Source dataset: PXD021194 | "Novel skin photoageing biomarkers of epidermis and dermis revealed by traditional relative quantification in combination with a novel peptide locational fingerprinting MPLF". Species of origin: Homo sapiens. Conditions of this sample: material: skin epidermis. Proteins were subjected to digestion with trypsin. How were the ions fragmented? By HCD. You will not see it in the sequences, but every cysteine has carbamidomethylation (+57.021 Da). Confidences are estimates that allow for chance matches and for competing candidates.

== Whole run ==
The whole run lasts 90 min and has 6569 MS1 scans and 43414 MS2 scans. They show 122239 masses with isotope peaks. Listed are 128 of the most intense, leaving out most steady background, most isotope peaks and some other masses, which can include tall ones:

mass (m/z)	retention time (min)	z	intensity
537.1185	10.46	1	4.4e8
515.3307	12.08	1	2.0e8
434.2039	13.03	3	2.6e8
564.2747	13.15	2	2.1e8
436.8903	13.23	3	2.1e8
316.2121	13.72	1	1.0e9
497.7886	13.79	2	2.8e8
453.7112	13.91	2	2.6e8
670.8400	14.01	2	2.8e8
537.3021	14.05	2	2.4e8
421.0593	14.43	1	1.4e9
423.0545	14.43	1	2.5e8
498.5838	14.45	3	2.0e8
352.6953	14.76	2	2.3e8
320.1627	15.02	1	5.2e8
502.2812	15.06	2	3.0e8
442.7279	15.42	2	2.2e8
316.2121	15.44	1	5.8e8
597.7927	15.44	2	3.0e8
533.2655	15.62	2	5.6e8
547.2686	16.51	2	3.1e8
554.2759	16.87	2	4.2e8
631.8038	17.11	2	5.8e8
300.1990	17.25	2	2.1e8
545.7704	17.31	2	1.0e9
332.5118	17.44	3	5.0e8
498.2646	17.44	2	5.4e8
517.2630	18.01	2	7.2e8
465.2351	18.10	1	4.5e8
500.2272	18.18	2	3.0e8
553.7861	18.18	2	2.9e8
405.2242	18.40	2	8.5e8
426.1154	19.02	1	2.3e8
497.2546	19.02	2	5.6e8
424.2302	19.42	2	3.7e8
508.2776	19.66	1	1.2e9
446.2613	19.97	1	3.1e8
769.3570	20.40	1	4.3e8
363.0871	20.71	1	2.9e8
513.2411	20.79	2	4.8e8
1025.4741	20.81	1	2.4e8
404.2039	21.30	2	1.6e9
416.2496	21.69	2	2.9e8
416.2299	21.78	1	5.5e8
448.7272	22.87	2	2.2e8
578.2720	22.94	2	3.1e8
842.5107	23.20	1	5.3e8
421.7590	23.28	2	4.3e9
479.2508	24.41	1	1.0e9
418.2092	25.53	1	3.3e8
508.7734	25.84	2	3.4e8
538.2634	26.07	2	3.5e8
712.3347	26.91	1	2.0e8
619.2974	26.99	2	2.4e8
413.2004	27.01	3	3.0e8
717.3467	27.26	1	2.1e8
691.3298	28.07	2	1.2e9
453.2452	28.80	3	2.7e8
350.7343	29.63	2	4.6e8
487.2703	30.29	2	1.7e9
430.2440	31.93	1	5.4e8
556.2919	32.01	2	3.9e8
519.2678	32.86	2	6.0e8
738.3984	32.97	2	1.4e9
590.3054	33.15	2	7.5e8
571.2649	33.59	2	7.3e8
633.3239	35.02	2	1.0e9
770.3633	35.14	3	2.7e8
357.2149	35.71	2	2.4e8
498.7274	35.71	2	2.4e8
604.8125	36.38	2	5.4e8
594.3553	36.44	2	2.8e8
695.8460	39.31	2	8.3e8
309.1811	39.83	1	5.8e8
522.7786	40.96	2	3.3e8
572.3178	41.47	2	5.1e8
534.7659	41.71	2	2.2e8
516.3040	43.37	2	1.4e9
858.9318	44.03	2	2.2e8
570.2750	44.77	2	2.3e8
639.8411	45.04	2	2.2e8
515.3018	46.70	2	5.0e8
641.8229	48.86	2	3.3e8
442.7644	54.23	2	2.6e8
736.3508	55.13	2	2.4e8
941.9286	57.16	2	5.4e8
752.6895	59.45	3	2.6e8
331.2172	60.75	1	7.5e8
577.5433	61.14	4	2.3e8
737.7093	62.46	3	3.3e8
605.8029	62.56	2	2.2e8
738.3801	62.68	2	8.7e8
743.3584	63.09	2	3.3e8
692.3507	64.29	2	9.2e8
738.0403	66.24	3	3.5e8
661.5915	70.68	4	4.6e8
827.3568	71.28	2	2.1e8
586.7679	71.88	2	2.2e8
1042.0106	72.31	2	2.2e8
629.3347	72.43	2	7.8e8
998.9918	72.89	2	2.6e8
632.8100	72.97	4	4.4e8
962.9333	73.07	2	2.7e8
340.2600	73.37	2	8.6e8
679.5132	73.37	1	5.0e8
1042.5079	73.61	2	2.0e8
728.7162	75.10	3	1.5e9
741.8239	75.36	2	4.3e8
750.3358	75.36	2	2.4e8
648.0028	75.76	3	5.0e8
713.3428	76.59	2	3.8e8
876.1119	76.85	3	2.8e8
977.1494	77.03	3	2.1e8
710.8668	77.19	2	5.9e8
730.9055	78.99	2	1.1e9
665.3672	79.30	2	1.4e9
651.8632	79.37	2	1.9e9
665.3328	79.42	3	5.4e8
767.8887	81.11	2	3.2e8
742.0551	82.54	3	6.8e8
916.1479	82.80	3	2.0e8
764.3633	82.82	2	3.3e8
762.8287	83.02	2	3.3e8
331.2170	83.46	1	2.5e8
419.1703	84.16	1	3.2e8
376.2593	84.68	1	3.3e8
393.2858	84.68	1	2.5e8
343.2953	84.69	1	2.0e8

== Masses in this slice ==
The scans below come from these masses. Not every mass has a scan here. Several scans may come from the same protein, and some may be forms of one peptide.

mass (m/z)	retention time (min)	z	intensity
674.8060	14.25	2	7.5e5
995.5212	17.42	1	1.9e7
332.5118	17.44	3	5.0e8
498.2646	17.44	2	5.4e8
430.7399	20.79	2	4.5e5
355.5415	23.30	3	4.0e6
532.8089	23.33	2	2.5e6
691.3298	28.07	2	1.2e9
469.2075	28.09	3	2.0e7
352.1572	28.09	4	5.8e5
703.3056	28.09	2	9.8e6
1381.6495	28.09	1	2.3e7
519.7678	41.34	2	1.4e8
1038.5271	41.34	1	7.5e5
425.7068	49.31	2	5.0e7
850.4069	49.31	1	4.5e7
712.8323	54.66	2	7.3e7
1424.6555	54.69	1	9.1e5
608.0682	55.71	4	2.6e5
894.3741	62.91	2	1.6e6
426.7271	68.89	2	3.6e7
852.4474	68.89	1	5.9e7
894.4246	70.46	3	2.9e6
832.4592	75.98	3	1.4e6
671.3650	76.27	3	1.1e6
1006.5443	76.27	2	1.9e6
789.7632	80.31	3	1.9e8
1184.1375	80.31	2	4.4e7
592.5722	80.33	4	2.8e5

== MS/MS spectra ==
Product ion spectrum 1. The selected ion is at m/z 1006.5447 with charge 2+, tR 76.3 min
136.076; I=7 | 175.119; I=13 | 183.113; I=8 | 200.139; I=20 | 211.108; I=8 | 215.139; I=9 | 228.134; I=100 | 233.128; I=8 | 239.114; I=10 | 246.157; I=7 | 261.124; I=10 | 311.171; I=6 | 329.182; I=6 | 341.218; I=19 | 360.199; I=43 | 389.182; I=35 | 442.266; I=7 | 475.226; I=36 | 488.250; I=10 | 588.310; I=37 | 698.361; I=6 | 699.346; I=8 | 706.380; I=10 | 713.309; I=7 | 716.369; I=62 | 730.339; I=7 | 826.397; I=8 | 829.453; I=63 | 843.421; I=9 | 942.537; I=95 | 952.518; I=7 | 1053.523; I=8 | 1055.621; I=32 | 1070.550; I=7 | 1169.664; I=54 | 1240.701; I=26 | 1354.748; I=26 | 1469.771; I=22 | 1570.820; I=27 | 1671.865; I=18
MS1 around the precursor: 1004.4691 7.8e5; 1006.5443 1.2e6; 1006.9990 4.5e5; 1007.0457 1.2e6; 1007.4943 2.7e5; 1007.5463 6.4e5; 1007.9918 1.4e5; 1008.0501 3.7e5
Putative IDs:
1. LNLTTDNANILLQIDNAR | 99%
From: Keratin, type I cytoskeletal 10 (KRT10, P13645) (or a close relative)
Fragment ions: 175.12 [y1 +R], 246.16 [y2 +A], 360.20 [y3 +N], 475.23 [y4 +D], 588.31 [y5 +I], 716.37 [y6 +Q], 829.45 [y7 +L], 942.54 [y8 +L], 1055.62 [y9 +I], 1169.66 [y10 +N], 1240.70 [y11 +A], 1354.75 [y12 +N], 1469.77 [y13 +D], 1570.82 [y14 +T], 1671.87 [y15 +T], 228.13 [b2 +LN], 341.22 [b3 +L], 442.27 [b4 +T], 843.42 [b8], 1070.55 [b10 +NI], 698.36 [y6-H2O], 699.35 [y6-NH3], 211.11 [b2-NH3], 826.40 [b8-NH3], 1053.52 [b10-NH3], 200.14 [a2], 215.14 [internal LT], 311.17 [internal NLT-H2O], 329.18 [internal NLT]

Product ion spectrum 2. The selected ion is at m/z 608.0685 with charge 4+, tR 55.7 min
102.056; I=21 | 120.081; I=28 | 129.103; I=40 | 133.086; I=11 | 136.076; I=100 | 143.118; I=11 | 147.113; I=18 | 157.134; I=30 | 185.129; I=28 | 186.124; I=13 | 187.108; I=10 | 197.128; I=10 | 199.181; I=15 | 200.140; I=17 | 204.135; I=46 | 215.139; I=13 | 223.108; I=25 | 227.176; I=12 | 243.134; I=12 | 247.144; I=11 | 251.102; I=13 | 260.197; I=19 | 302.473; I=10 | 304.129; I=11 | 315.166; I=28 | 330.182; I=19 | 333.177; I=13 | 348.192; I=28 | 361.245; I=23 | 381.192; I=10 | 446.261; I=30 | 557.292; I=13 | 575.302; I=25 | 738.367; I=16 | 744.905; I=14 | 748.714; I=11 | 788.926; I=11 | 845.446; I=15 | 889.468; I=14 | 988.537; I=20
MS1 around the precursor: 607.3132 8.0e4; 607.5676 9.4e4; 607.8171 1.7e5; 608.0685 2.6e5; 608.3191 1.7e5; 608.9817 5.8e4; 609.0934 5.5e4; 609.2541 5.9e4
Putative IDs:
1. LASYLDKVRALEESNYELEGK at M+2 | 90%
From: Keratin, type I cytoskeletal 10 (KRT10, P13645) (or a close relative)
Fragment ions: 147.11 [y1 +K], 204.14 [y2 +G], 333.18 [y3 +E], 446.26 [y4 +L], 575.30 [y5 +E], 738.37 [y6 +Y], 185.13 [b2 +LA], 744.91 [b13++], 845.45 [b15++ +SN], 129.10 [y1-H2O], 186.12 [y2-H2O], 187.11 [y2-NH3], 315.17 [y3-H2O], 557.29 [y5-H2O], 157.13 [a2], 215.14 [internal LE-CO], 223.11 [internal SY-CO], 243.13 [internal LE], 251.10 [internal SY], 102.06 [E immonium], 136.08 [Y immonium]

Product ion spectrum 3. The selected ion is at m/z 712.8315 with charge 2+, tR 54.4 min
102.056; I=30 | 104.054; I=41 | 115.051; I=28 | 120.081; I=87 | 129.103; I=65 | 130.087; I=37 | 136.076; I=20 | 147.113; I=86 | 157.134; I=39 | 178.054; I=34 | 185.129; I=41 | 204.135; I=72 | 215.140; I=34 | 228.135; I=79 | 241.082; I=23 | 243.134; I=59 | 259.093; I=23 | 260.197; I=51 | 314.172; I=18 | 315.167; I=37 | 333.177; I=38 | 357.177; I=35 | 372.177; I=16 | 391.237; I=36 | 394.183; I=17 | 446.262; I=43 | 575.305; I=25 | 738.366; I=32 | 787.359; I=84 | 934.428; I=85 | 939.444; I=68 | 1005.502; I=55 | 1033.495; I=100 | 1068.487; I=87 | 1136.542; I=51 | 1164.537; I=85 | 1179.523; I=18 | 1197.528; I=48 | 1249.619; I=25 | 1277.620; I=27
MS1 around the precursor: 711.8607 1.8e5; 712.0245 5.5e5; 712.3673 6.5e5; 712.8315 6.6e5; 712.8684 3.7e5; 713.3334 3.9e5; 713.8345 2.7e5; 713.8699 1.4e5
Putative IDs:
1. (carb)-ALEESNYELEGK | 90%
From: Keratin, type I cytoskeletal 10 (KRT10, P13645) (or a close relative)
Fragment ions: 147.11 [y1 +K], 204.14 [y2 +G], 333.18 [y3 +E], 446.26 [y4 +L], 575.31 [y5 +E], 738.37 [y6 +Y], 939.44 [y8 +SN], 1068.49 [y9 +E], 1197.53 [y10 +E], 115.05 [b1 +(carb)-A], 228.14 [b2 +L], 357.18 [b3 +E], 129.10 [y1-H2O], 130.09 [y1-NH3], 315.17 [y3-H2O], 1179.52 [y10-H2O], 215.14 [internal LE-CO], 241.08 [internal EE-H2O], 243.13 [internal LE], 259.09 [internal EE], 372.18 [internal LEE], 102.06 [E immonium], 136.08 [Y immonium]

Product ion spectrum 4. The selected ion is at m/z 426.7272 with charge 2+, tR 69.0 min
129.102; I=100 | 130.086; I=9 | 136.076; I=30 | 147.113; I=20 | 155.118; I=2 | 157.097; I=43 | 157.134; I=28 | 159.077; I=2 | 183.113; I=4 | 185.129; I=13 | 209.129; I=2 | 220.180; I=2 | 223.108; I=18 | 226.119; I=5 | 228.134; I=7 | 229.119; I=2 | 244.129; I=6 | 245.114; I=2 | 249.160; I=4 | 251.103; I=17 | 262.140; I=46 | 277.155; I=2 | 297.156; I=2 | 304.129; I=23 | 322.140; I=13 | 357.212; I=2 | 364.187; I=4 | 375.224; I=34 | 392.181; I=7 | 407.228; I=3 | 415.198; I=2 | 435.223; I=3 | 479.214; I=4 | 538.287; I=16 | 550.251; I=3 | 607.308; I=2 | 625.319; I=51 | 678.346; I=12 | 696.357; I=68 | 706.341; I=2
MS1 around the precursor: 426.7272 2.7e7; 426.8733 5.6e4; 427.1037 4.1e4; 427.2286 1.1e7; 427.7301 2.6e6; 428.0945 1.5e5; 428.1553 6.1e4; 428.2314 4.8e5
Putative IDs:
1. (carb)-LASYLDK | 90%
From: Keratin, type I cytoskeletal 10 (KRT10, P13645) (or a close relative)
Fragment ions: 147.11 [y1 +K], 262.14 [y2 +D], 375.22 [y3 +L], 538.29 [y4 +Y], 625.32 [y5 +S], 696.36 [y6 +A], 157.10 [b1 +(carb)-L], 228.13 [b2 +A], 706.34 [b6], 130.09 [y1-NH3], 244.13 [y2-H2O], 245.11 [y2-NH3], 357.21 [y3-H2O], 607.31 [y5-H2O], 678.35 [y6-H2O], 297.16 [b3-H2O], 129.10 [a1], 159.08 [internal AS], 223.11 [internal SY-CO], 229.12 [internal LD], 249.16 [internal YL-CO], 251.10 [internal SY], 277.16 [internal YL], 304.13 [internal ASY-H2O], 322.14 [internal ASY], 364.19 [internal SYL], 392.18 [internal YLD], 435.22 [internal ASYL], 479.21 [internal SYLD], 136.08 [Y immonium]

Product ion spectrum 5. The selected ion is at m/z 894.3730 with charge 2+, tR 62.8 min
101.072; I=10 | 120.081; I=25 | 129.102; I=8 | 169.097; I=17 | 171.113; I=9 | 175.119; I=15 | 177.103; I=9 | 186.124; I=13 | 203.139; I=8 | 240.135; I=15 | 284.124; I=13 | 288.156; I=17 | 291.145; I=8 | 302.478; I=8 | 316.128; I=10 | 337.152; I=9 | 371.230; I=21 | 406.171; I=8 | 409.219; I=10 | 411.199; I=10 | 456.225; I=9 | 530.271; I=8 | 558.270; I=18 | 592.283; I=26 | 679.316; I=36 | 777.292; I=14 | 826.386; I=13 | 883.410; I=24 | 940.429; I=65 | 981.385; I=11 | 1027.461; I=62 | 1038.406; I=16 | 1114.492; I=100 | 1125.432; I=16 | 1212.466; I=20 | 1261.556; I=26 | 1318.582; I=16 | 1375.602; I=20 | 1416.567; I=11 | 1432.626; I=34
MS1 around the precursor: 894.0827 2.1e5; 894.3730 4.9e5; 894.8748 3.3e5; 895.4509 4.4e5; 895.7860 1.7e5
Putative IDs:
1. GSLGGGFSSGGFSGGS(ph)FSR | 90%
2. GSLGGGFSSGGFSGGSFS(ph)R | 5%
From: Keratin, type I cytoskeletal 10 (KRT10, P13645) (or a close relative)
Fragment ions for the leading candidate: 175.12 [y1 +R], 409.22 [y3 +FS], 777.29 [y7], 981.39 [y9 +GF], 1038.41 [y10 +G], 1125.43 [y11 +S], 1212.47 [y12 +S], 1416.57 [y14 +GF], 592.28 [y6-H3PO4], 679.32 [y7-H3PO4], 826.39 [y8-H3PO4], 883.41 [y9-H3PO4], 940.43 [y10-H3PO4], 1027.46 [y11-H3PO4], 1114.49 [y12-H3PO4], 1261.56 [y13-H3PO4], 1318.58 [y14-H3PO4], 1375.60 [y15-H3PO4], 1432.63 [y16-H3PO4], 240.14 [b3-H2O], 411.20 [b6-H2O], 558.27 [b7-H2O], 171.11 [internal LG], 120.08 [F immonium]

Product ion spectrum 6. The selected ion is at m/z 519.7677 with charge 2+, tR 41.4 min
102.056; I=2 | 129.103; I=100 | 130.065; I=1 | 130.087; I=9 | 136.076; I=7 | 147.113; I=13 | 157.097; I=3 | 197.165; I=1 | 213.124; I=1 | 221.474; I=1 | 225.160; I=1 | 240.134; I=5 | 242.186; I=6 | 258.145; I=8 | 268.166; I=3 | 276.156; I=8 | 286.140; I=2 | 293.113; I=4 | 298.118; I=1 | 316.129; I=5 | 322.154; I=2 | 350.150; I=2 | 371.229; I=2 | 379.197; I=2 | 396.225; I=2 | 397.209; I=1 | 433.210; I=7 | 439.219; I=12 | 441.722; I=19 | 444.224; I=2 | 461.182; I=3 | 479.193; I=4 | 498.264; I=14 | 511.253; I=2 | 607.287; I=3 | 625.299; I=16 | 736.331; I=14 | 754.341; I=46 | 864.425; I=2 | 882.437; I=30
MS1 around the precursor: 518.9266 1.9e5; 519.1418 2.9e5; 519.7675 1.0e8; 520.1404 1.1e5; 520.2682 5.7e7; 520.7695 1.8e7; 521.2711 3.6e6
Putative IDs:
1. (carb)-IKEWYEK | 90%
From: Keratin, type I cytoskeletal 10 (KRT10, P13645) (or a close relative)
Fragment ions: 147.11 [y1 +K], 276.16 [y2 +E], 439.22 [y3 +Y], 625.30 [y4 +W], 754.34 [y5 +E], 882.44 [y6 +K], 441.72 [y6++], 157.10 [b1 +(carb)-I], 130.09 [y1-NH3], 258.15 [y2-H2O], 607.29 [y4-H2O], 736.33 [y5-H2O], 864.43 [y6-H2O], 433.21 [y6-NH3++], 268.17 [b2-NH3], 396.23 [b3-H2O], 397.21 [b3-NH3], 129.10 [a1], 511.25 [parent-NH3++], 293.11 [internal YE], 298.12 [internal EW-H2O], 316.13 [internal EW], 322.15 [internal WY-CO], 350.15 [internal WY], 444.22 [internal KEW], 461.18 [internal EWY-H2O], 479.19 [internal EWY], 102.06 [E immonium], 136.08 [Y immonium]

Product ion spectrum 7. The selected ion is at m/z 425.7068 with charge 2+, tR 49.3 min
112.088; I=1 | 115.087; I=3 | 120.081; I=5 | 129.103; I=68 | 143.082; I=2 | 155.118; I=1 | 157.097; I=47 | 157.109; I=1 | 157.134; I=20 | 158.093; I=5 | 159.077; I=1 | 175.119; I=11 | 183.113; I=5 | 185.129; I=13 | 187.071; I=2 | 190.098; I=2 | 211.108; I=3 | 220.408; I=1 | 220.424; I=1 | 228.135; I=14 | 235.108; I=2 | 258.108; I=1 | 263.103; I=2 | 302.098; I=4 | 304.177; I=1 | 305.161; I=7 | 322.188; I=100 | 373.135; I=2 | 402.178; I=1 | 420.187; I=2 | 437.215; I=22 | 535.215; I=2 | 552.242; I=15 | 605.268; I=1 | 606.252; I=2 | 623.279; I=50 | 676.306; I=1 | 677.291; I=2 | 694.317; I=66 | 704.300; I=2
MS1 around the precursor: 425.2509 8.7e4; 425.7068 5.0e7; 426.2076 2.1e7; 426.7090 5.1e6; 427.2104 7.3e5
Putative IDs:
1. (carb)-LAADDFR | 85%
From: Keratin, type I cytoskeletal 10 (KRT10, P13645) (or a close relative)
Fragment ions: 175.12 [y1 +R], 322.19 [y2 +F], 437.22 [y3 +D], 552.24 [y4 +D], 623.28 [y5 +A], 694.32 [y6 +A], 157.10 [b1 +(carb)-L], 228.14 [b2 +A], 157.11 [y1-H2O], 158.09 [y1-NH3], 304.18 [y2-H2O], 305.16 [y2-NH3], 420.19 [y3-NH3], 535.22 [y4-NH3], 605.27 [y5-H2O], 606.25 [y5-NH3], 677.29 [y6-NH3], 129.10 [a1], 115.09 [internal AA-CO], 143.08 [internal AA], 159.08 [internal AD-CO], 187.07 [internal AD], 235.11 [internal DF-CO], 258.11 [internal AAD], 263.10 [internal DF], 302.10 [internal ADD], 373.14 [internal AADD], 112.09 [R-NH3 immonium], 120.08 [F immonium]

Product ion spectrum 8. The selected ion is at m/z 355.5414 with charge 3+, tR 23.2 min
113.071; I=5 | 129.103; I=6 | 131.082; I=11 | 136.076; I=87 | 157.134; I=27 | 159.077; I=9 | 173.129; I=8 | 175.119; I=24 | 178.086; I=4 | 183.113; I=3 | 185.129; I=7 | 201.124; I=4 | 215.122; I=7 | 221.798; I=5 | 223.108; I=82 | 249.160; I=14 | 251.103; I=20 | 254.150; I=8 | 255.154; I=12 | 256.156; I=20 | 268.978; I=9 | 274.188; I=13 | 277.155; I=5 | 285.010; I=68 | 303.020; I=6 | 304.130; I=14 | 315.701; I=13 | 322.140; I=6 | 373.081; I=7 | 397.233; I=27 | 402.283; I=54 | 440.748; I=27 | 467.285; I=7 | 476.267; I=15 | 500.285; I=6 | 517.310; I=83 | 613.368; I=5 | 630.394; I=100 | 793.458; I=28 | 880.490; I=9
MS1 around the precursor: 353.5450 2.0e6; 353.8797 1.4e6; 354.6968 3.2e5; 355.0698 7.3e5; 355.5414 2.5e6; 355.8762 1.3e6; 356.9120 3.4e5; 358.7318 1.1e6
Putative IDs:
1. LASYLDKVR | 99%
From: Keratin, type I cytoskeletal 10 (KRT10, P13645) (or a close relative)
Fragment ions: 175.12 [y1 +R], 274.19 [y2 +V], 402.28 [y3 +K], 517.31 [y4 +D], 630.39 [y5 +L], 315.70 [y5++], 793.46 [y6 +Y], 397.23 [y6++], 880.49 [y7 +S], 440.75 [y7++], 476.27 [y8++ +A], 185.13 [b2 +LA], 500.29 [y4-NH3], 613.37 [y5-NH3], 254.15 [b3-H2O], 157.13 [a2], 131.08 [internal AS-CO], 159.08 [internal AS], 223.11 [internal SY-CO], 249.16 [internal YL-CO], 251.10 [internal SY], 277.16 [internal YL], 304.13 [internal ASY-H2O], 322.14 [internal ASY], 136.08 [Y immonium]

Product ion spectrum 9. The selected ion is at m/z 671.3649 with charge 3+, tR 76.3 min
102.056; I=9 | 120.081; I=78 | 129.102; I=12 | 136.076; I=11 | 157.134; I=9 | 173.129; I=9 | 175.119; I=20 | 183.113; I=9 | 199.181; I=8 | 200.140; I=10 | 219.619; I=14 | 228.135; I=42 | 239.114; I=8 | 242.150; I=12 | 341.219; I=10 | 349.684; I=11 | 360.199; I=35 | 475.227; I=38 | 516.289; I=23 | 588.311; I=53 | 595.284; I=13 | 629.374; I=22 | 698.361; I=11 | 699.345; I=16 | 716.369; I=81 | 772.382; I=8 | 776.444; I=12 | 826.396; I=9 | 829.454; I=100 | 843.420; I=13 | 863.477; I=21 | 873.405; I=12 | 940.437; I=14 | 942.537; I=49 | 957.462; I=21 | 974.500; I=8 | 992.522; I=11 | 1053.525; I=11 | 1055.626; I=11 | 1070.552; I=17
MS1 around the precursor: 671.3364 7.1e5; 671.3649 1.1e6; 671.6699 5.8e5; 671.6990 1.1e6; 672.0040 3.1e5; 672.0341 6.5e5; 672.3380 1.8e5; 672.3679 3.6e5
The same neutral mass as scan 1, in a different charge state and at about the same time. Recurring here: scan 1's y1, y3, y4, y5, y6, y7, y8 and y9.
Putative IDs:
1. LNLTTDNANILLQIDNAR | 99%
From: Keratin, type I cytoskeletal 10 (KRT10, P13645) (or a close relative)
Fragment ions: 175.12 [y1 +R], 360.20 [y3 +NA], 475.23 [y4 +D], 588.31 [y5 +I], 716.37 [y6 +Q], 829.45 [y7 +L], 942.54 [y8 +L], 1055.63 [y9 +I], 228.14 [b2 +LN], 341.22 [b3 +L], 772.38 [b7], 843.42 [b8 +A], 957.46 [b9 +N], 1070.55 [b10 +I], 698.36 [y6-H2O], 699.35 [y6-NH3], 349.68 [y6-H2O++], 826.40 [b8-NH3], 940.44 [b9-NH3], 1053.53 [b10-NH3], 200.14 [a2], 242.15 [internal LQ]

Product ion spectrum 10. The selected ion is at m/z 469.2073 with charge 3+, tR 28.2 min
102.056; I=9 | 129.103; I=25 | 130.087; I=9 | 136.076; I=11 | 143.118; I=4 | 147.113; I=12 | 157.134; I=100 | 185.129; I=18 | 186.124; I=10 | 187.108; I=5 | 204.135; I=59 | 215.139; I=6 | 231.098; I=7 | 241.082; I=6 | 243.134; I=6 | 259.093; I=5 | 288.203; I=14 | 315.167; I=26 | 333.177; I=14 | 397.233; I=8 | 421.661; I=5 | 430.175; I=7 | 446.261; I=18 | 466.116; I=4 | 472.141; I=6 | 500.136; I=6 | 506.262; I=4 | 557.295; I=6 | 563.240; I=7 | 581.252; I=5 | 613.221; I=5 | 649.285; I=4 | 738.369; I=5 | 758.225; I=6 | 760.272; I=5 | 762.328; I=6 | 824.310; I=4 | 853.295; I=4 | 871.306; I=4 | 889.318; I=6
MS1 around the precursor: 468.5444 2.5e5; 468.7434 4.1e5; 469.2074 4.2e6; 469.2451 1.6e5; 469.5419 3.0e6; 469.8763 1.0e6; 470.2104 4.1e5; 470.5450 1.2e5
Relative to scan 3, this peptide measures about 19.05 Da lighter. Shared peaks include that scan's y1, y2, y3 and y4.
Putative IDs:
1. ALEESNYELEGK with an aluminium ion in place of three protons (+23.958 Da) (unlocalised) | 90%
From: Keratin, type I cytoskeletal 10 (KRT10, P13645) (or a close relative)
Fragment ions: 147.11 [y1 +K], 204.14 [y2 +G], 333.18 [y3 +E], 446.26 [y4 +L], 762.33 [y6 +YE(al)], 185.13 [b2 +AL], 129.10 [y1-H2O], 130.09 [y1-NH3], 186.12 [y2-H2O], 187.11 [y2-NH3], 315.17 [y3-H2O], 581.25 [y5-H2O], 430.18 [y7-NH3++], 157.13 [a2], 215.14 [internal LE-CO], 231.10 [internal EE-CO], 241.08 [internal EE-H2O], 243.13 [internal LE], 259.09 [internal EE], 102.06 [E immonium], 136.08 [Y immonium]

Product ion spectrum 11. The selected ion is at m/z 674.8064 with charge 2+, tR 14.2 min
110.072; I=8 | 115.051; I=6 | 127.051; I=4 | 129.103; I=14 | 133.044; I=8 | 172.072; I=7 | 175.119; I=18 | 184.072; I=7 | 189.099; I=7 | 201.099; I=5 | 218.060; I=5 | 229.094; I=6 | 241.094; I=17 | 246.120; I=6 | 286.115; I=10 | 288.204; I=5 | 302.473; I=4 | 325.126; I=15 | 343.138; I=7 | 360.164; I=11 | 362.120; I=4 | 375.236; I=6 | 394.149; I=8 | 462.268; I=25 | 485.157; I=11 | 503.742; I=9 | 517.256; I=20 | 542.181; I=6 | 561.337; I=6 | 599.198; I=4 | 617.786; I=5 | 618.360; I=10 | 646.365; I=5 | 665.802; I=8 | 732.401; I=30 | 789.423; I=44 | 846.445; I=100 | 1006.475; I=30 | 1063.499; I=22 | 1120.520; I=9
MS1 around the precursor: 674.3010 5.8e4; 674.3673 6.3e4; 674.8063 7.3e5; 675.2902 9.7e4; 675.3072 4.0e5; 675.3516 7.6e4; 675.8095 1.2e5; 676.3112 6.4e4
Putative IDs:
1. GGGGGGCGGGGGVSSLR | 99%
From: Keratin, type I cytoskeletal 10 (KRT10, P13645) (or a close relative)
Fragment ions: 175.12 [y1 +R], 288.20 [y2 +L], 375.24 [y3 +S], 462.27 [y4 +S], 561.34 [y5 +V], 618.36 [y6 +G], 732.40 [y8 +GG], 789.42 [y9 +G], 846.45 [y10 +G], 1006.48 [y11 +C], 503.74 [y11++], 1063.50 [y12 +G], 1120.52 [y13 +G], 617.79 [y15++ +GG], 115.05 [b2 +GG], 172.07 [b3 +G], 229.09 [b4 +G], 286.12 [b5 +G], 343.14 [b6 +G], 325.13 [b6-H2O], 485.16 [b7-H2O], 542.18 [b8-H2O], 599.20 [b9-H2O], 201.10 [a4], 665.80 [parent-H2O++], 218.06 [internal GC], 133.04 [C(cam) immonium]

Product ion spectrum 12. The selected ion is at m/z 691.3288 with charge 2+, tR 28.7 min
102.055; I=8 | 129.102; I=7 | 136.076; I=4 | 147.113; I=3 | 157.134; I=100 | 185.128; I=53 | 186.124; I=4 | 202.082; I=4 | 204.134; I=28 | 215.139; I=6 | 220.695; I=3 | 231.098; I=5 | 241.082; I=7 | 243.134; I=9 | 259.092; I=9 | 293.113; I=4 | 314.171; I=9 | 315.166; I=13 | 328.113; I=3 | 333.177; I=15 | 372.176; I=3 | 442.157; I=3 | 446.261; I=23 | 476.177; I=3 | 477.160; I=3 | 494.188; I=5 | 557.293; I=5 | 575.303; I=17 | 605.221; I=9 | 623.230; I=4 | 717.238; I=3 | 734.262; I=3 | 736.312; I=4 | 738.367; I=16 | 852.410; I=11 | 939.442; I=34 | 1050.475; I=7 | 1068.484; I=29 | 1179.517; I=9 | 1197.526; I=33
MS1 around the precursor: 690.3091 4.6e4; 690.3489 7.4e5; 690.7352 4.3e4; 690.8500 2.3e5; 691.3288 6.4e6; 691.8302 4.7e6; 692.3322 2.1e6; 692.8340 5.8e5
Compared with scan 10, this peptide measures about 23.96 Da lighter. Shared peaks include that scan's b2, y1, y2, y3 and y4. Shifted by that mass: that scan's y6 to 738.37.
Putative IDs:
1. ALEESNYELEGK | 99%
From: Keratin, type I cytoskeletal 10 (KRT10, P13645) (or a close relative)
Fragment ions: 147.11 [y1 +K], 204.13 [y2 +G], 333.18 [y3 +E], 446.26 [y4 +L], 575.30 [y5 +E], 738.37 [y6 +Y], 852.41 [y7 +N], 939.44 [y8 +S], 1068.48 [y9 +E], 1197.53 [y10 +E], 185.13 [b2 +AL], 314.17 [b3 +E], 129.10 [y1-H2O], 186.12 [y2-H2O], 315.17 [y3-H2O], 557.29 [y5-H2O], 1050.48 [y9-H2O], 1179.52 [y10-H2O], 157.13 [a2], 202.08 [internal SN], 215.14 [internal LE-CO], 231.10 [internal EE-CO], 241.08 [internal EE-H2O], 243.13 [internal LE], 259.09 [internal EE], 293.11 [internal YE], 372.18 [internal LEE], 494.19 [internal ESNY], 102.06 [E immonium], 136.08 [Y immonium]

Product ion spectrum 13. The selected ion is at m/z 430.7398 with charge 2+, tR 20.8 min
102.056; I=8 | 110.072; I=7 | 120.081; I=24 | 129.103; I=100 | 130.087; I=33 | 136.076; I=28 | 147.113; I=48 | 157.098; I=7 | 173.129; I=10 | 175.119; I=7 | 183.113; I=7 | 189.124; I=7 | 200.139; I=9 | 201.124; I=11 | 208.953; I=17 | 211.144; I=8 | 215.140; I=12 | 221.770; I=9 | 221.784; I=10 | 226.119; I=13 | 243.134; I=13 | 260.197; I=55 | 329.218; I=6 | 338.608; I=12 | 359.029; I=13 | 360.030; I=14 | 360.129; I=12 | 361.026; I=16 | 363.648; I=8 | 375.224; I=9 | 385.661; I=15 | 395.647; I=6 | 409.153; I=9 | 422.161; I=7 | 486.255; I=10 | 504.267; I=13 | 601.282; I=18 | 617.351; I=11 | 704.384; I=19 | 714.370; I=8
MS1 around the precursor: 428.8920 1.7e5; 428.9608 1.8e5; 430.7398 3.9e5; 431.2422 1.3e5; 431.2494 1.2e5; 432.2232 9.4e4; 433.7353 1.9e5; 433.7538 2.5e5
Putative IDs:
1. (fo)-KTIDDLK | 90%
From: Keratin, type I cytoskeletal 10 (KRT10, P13645) (or a close relative)
Fragment ions: 147.11 [y1 +K], 260.20 [y2 +L], 375.22 [y3 +D], 704.38 [y6 +TID], 157.10 [b1 +(fo)-K], 486.26 [b4 +TID], 601.28 [b5 +D], 714.37 [b6 +L], 130.09 [y1-NH3], 129.10 [a1], 215.14 [internal TI]

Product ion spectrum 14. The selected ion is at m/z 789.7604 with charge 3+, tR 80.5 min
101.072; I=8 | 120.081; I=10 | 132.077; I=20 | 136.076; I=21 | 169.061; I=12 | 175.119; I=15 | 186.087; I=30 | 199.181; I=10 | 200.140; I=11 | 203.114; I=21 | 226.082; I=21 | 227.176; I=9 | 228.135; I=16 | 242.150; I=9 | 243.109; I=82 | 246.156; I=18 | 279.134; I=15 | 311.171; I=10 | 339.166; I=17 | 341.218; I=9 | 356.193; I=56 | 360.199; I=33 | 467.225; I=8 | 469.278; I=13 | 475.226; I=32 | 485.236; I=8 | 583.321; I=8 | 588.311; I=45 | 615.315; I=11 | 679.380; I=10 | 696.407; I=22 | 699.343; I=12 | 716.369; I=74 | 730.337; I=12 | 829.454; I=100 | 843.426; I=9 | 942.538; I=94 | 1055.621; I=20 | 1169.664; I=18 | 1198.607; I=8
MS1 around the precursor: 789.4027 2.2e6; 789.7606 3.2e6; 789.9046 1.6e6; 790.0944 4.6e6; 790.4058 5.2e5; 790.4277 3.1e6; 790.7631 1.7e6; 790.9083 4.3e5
Compared with scan 1, this peptide measures about 355.18 Da heavier. Recurring here: that scan's y3, y4, y5, y6, y7, y8, y9 and y10. Shifted by that mass: that scan's b2 to 583.32 (b5 here), b3 to 696.41 (b6 here), b8 to 1198.61 (b11 here).
Putative IDs:
1. NQILNLTTDNANILLQIDNAR | 99%
From: Keratin, type I cytoskeletal 10 (KRT10, P13645) (or a close relative)
Fragment ions: 175.12 [y1 +R], 246.16 [y2 +A], 360.20 [y3 +N], 475.23 [y4 +D], 588.31 [y5 +I], 716.37 [y6 +Q], 829.45 [y7 +L], 942.54 [y8 +L], 1055.62 [y9 +I], 1169.66 [y10 +N], 243.11 [b2 +NQ], 356.19 [b3 +I], 469.28 [b4 +L], 583.32 [b5 +N], 696.41 [b6 +L], 1198.61 [b11], 699.34 [y6-NH3], 226.08 [b2-NH3], 339.17 [b3-NH3], 679.38 [b6-NH3], 186.09 [internal NA], 199.18 [internal IL-CO], 200.14 [internal LN-CO], 227.18 [internal IL], 228.14 [internal LN], 242.15 [internal QI], 341.22 [internal ILN], 101.07 [Q immonium]

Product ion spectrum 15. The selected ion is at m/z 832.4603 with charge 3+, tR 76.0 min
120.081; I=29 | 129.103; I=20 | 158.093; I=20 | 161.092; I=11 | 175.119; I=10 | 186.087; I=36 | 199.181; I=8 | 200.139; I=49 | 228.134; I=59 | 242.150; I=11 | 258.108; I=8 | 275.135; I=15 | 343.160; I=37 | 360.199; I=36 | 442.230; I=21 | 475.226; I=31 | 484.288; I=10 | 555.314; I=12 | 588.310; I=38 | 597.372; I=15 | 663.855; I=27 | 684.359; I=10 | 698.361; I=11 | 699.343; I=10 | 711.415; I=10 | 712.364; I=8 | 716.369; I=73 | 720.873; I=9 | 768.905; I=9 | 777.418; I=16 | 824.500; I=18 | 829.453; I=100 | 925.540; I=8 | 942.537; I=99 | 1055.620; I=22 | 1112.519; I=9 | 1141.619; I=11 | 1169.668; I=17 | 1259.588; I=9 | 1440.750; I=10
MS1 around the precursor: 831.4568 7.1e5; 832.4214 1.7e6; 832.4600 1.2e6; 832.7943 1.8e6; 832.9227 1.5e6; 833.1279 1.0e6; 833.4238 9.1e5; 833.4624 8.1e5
Relative to scan 14, the neutral mass is about 128.10 Da heavier. Recurring here: scan 14's y3, y4, y5, y6, y7, y8, y9 and y10. Moved by the same mass: scan 14's b3 to 484.29 (b4 here), b4 to 597.37 (b5 here), b5 to 711.42 (b6 here), b6 to 824.50 (b7 here).
Putative IDs:
1. KNQILNLTTDNANILLQIDNAR | 99%
From: Keratin, type I cytoskeletal 10 (KRT10, P13645) (or a close relative)
Fragment ions: 175.12 [y1 +R], 360.20 [y3 +NA], 475.23 [y4 +D], 588.31 [y5 +I], 716.37 [y6 +Q], 829.45 [y7 +L], 942.54 [y8 +L], 1055.62 [y9 +I], 1169.67 [y10 +N], 484.29 [b4], 597.37 [b5 +L], 711.42 [b6 +N], 824.50 [b7 +L], 925.54 [b8 +T], 1141.62 [b10 +TD], 663.86 [b12++ +NA], 1440.75 [b13 +N], 720.87 [b13++], 777.42 [b14++ +I], 158.09 [y1-NH3], 698.36 [y6-H2O], 699.34 [y6-NH3], 712.36 [b13-NH3++], 768.91 [b14-NH3++], 186.09 [internal NA], 200.14 [internal LN-CO], 228.13 [internal LN], 242.15 [internal QI], 343.16 [internal IDN]

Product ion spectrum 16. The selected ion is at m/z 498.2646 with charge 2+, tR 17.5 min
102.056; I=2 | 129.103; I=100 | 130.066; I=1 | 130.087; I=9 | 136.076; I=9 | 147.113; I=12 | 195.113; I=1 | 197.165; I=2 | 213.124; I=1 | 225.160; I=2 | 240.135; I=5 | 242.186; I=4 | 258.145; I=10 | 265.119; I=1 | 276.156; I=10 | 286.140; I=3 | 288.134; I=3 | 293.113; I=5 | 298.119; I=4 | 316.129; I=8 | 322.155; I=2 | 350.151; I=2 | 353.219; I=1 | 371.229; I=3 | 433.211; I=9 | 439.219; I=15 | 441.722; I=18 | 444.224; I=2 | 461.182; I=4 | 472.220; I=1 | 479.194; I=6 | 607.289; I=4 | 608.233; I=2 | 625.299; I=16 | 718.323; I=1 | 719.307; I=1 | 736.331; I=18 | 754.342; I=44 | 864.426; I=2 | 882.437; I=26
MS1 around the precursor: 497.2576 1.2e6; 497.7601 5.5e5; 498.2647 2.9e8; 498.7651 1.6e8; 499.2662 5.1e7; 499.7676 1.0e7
Compared with scan 6, the neutral mass is about 43.01 Da lighter. Recurring here: that scan's y1, y2, y3, y4, y5, y6 and y6++.
Putative IDs:
1. IKEWYEK | 99%
From: Keratin, type I cytoskeletal 10 (KRT10, P13645) (or a close relative)
Fragment ions: 147.11 [y1 +K], 276.16 [y2 +E], 439.22 [y3 +Y], 625.30 [y4 +W], 754.34 [y5 +E], 882.44 [y6 +K], 441.72 [y6++], 242.19 [b2 +IK], 371.23 [b3 +E], 129.10 [y1-H2O], 130.09 [y1-NH3], 258.15 [y2-H2O], 607.29 [y4-H2O], 736.33 [y5-H2O], 864.43 [y6-H2O], 433.21 [y6-NH3++], 225.16 [b2-NH3], 353.22 [b3-H2O], 265.12 [internal YE-CO], 288.13 [internal EW-CO], 293.11 [internal YE], 298.12 [internal EW-H2O], 316.13 [internal EW], 322.16 [internal WY-CO], 350.15 [internal WY], 444.22 [internal KEW], 461.18 [internal EWY-H2O], 479.19 [internal EWY], 608.23 [internal EWYE], 102.06 [E immonium], 136.08 [Y immonium]

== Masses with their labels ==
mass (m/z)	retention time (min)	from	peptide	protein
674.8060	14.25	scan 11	GGGGGGCGGGGGVSSLR	KRT10 (or a close relative)
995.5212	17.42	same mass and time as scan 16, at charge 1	IKEWYEK	KRT10 (or a close relative)
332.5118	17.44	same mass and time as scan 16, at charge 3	IKEWYEK	KRT10 (or a close relative)
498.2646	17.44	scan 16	IKEWYEK	KRT10 (or a close relative)
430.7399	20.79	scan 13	(fo)-KTIDDLK	KRT10 (or a close relative)
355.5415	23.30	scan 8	LASYLDKVR	KRT10 (or a close relative)
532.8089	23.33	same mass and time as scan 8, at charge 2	LASYLDKVR	KRT10 (or a close relative)
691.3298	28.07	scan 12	ALEESNYELEGK	KRT10 (or a close relative)
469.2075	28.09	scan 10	ALEESNYELEGK + an aluminium ion in place of three protons (+23.958 Da) (site open)	KRT10 (or a close relative)
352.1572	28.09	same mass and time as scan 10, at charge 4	ALEESNYELEGK + an aluminium ion in place of three protons (+23.958 Da) (site open)	KRT10 (or a close relative)
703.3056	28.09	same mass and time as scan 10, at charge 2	ALEESNYELEGK plus an aluminium ion in place of three protons (+23.958 Da), site not determined	KRT10 (or a close relative)
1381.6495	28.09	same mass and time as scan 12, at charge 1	ALEESNYELEGK	KRT10 (or a close relative)
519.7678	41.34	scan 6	(carb)-IKEWYEK	KRT10 (or a close relative)
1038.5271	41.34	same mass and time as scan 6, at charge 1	(carb)-IKEWYEK	KRT10 (or a close relative)
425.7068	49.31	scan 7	(carb)-LAADDFR	KRT10 (or a close relative)
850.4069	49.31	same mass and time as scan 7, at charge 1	(carb)-LAADDFR	KRT10 (or a close relative)
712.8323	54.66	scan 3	(carb)-ALEESNYELEGK	KRT10 (or a close relative)
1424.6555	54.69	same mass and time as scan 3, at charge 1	(carb)-ALEESNYELEGK	KRT10 (or a close relative)
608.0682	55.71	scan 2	LASYLDKVRALEESNYELEGK at M+2	KRT10 (or a close relative)
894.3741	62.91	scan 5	GSLGGGFSSGGFSGGS(ph)FSR (site uncertain)	KRT10 (or a close relative)
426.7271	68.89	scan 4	(carb)-LASYLDK	KRT10 (or a close relative)
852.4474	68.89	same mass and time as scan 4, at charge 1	(carb)-LASYLDK	KRT10 (or a close relative)
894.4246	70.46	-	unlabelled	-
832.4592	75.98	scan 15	KNQILNLTTDNANILLQIDNAR	KRT10 (or a close relative)
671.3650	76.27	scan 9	LNLTTDNANILLQIDNAR	KRT10 (or a close relative)
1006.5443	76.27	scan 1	LNLTTDNANILLQIDNAR	KRT10 (or a close relative)
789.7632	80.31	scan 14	NQILNLTTDNANILLQIDNAR	KRT10 (or a close relative)
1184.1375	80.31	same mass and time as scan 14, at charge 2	NQILNLTTDNANILLQIDNAR	KRT10 (or a close relative)
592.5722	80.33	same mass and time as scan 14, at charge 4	NQILNLTTDNANILLQIDNAR	KRT10 (or a close relative)

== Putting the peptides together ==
- Scans 1, 2, 3, 4, 5, 6, 7, 8, 9, 10, 11, 12, 13, 14, 15 and 16: 12 peptides of Keratin, type I cytoskeletal 10 (KRT10, P13645). These scans cover residues 19-35, 41-59, 157-184 and 201-235 of its 584 residues. 4 of the peptides could also come from a close relative.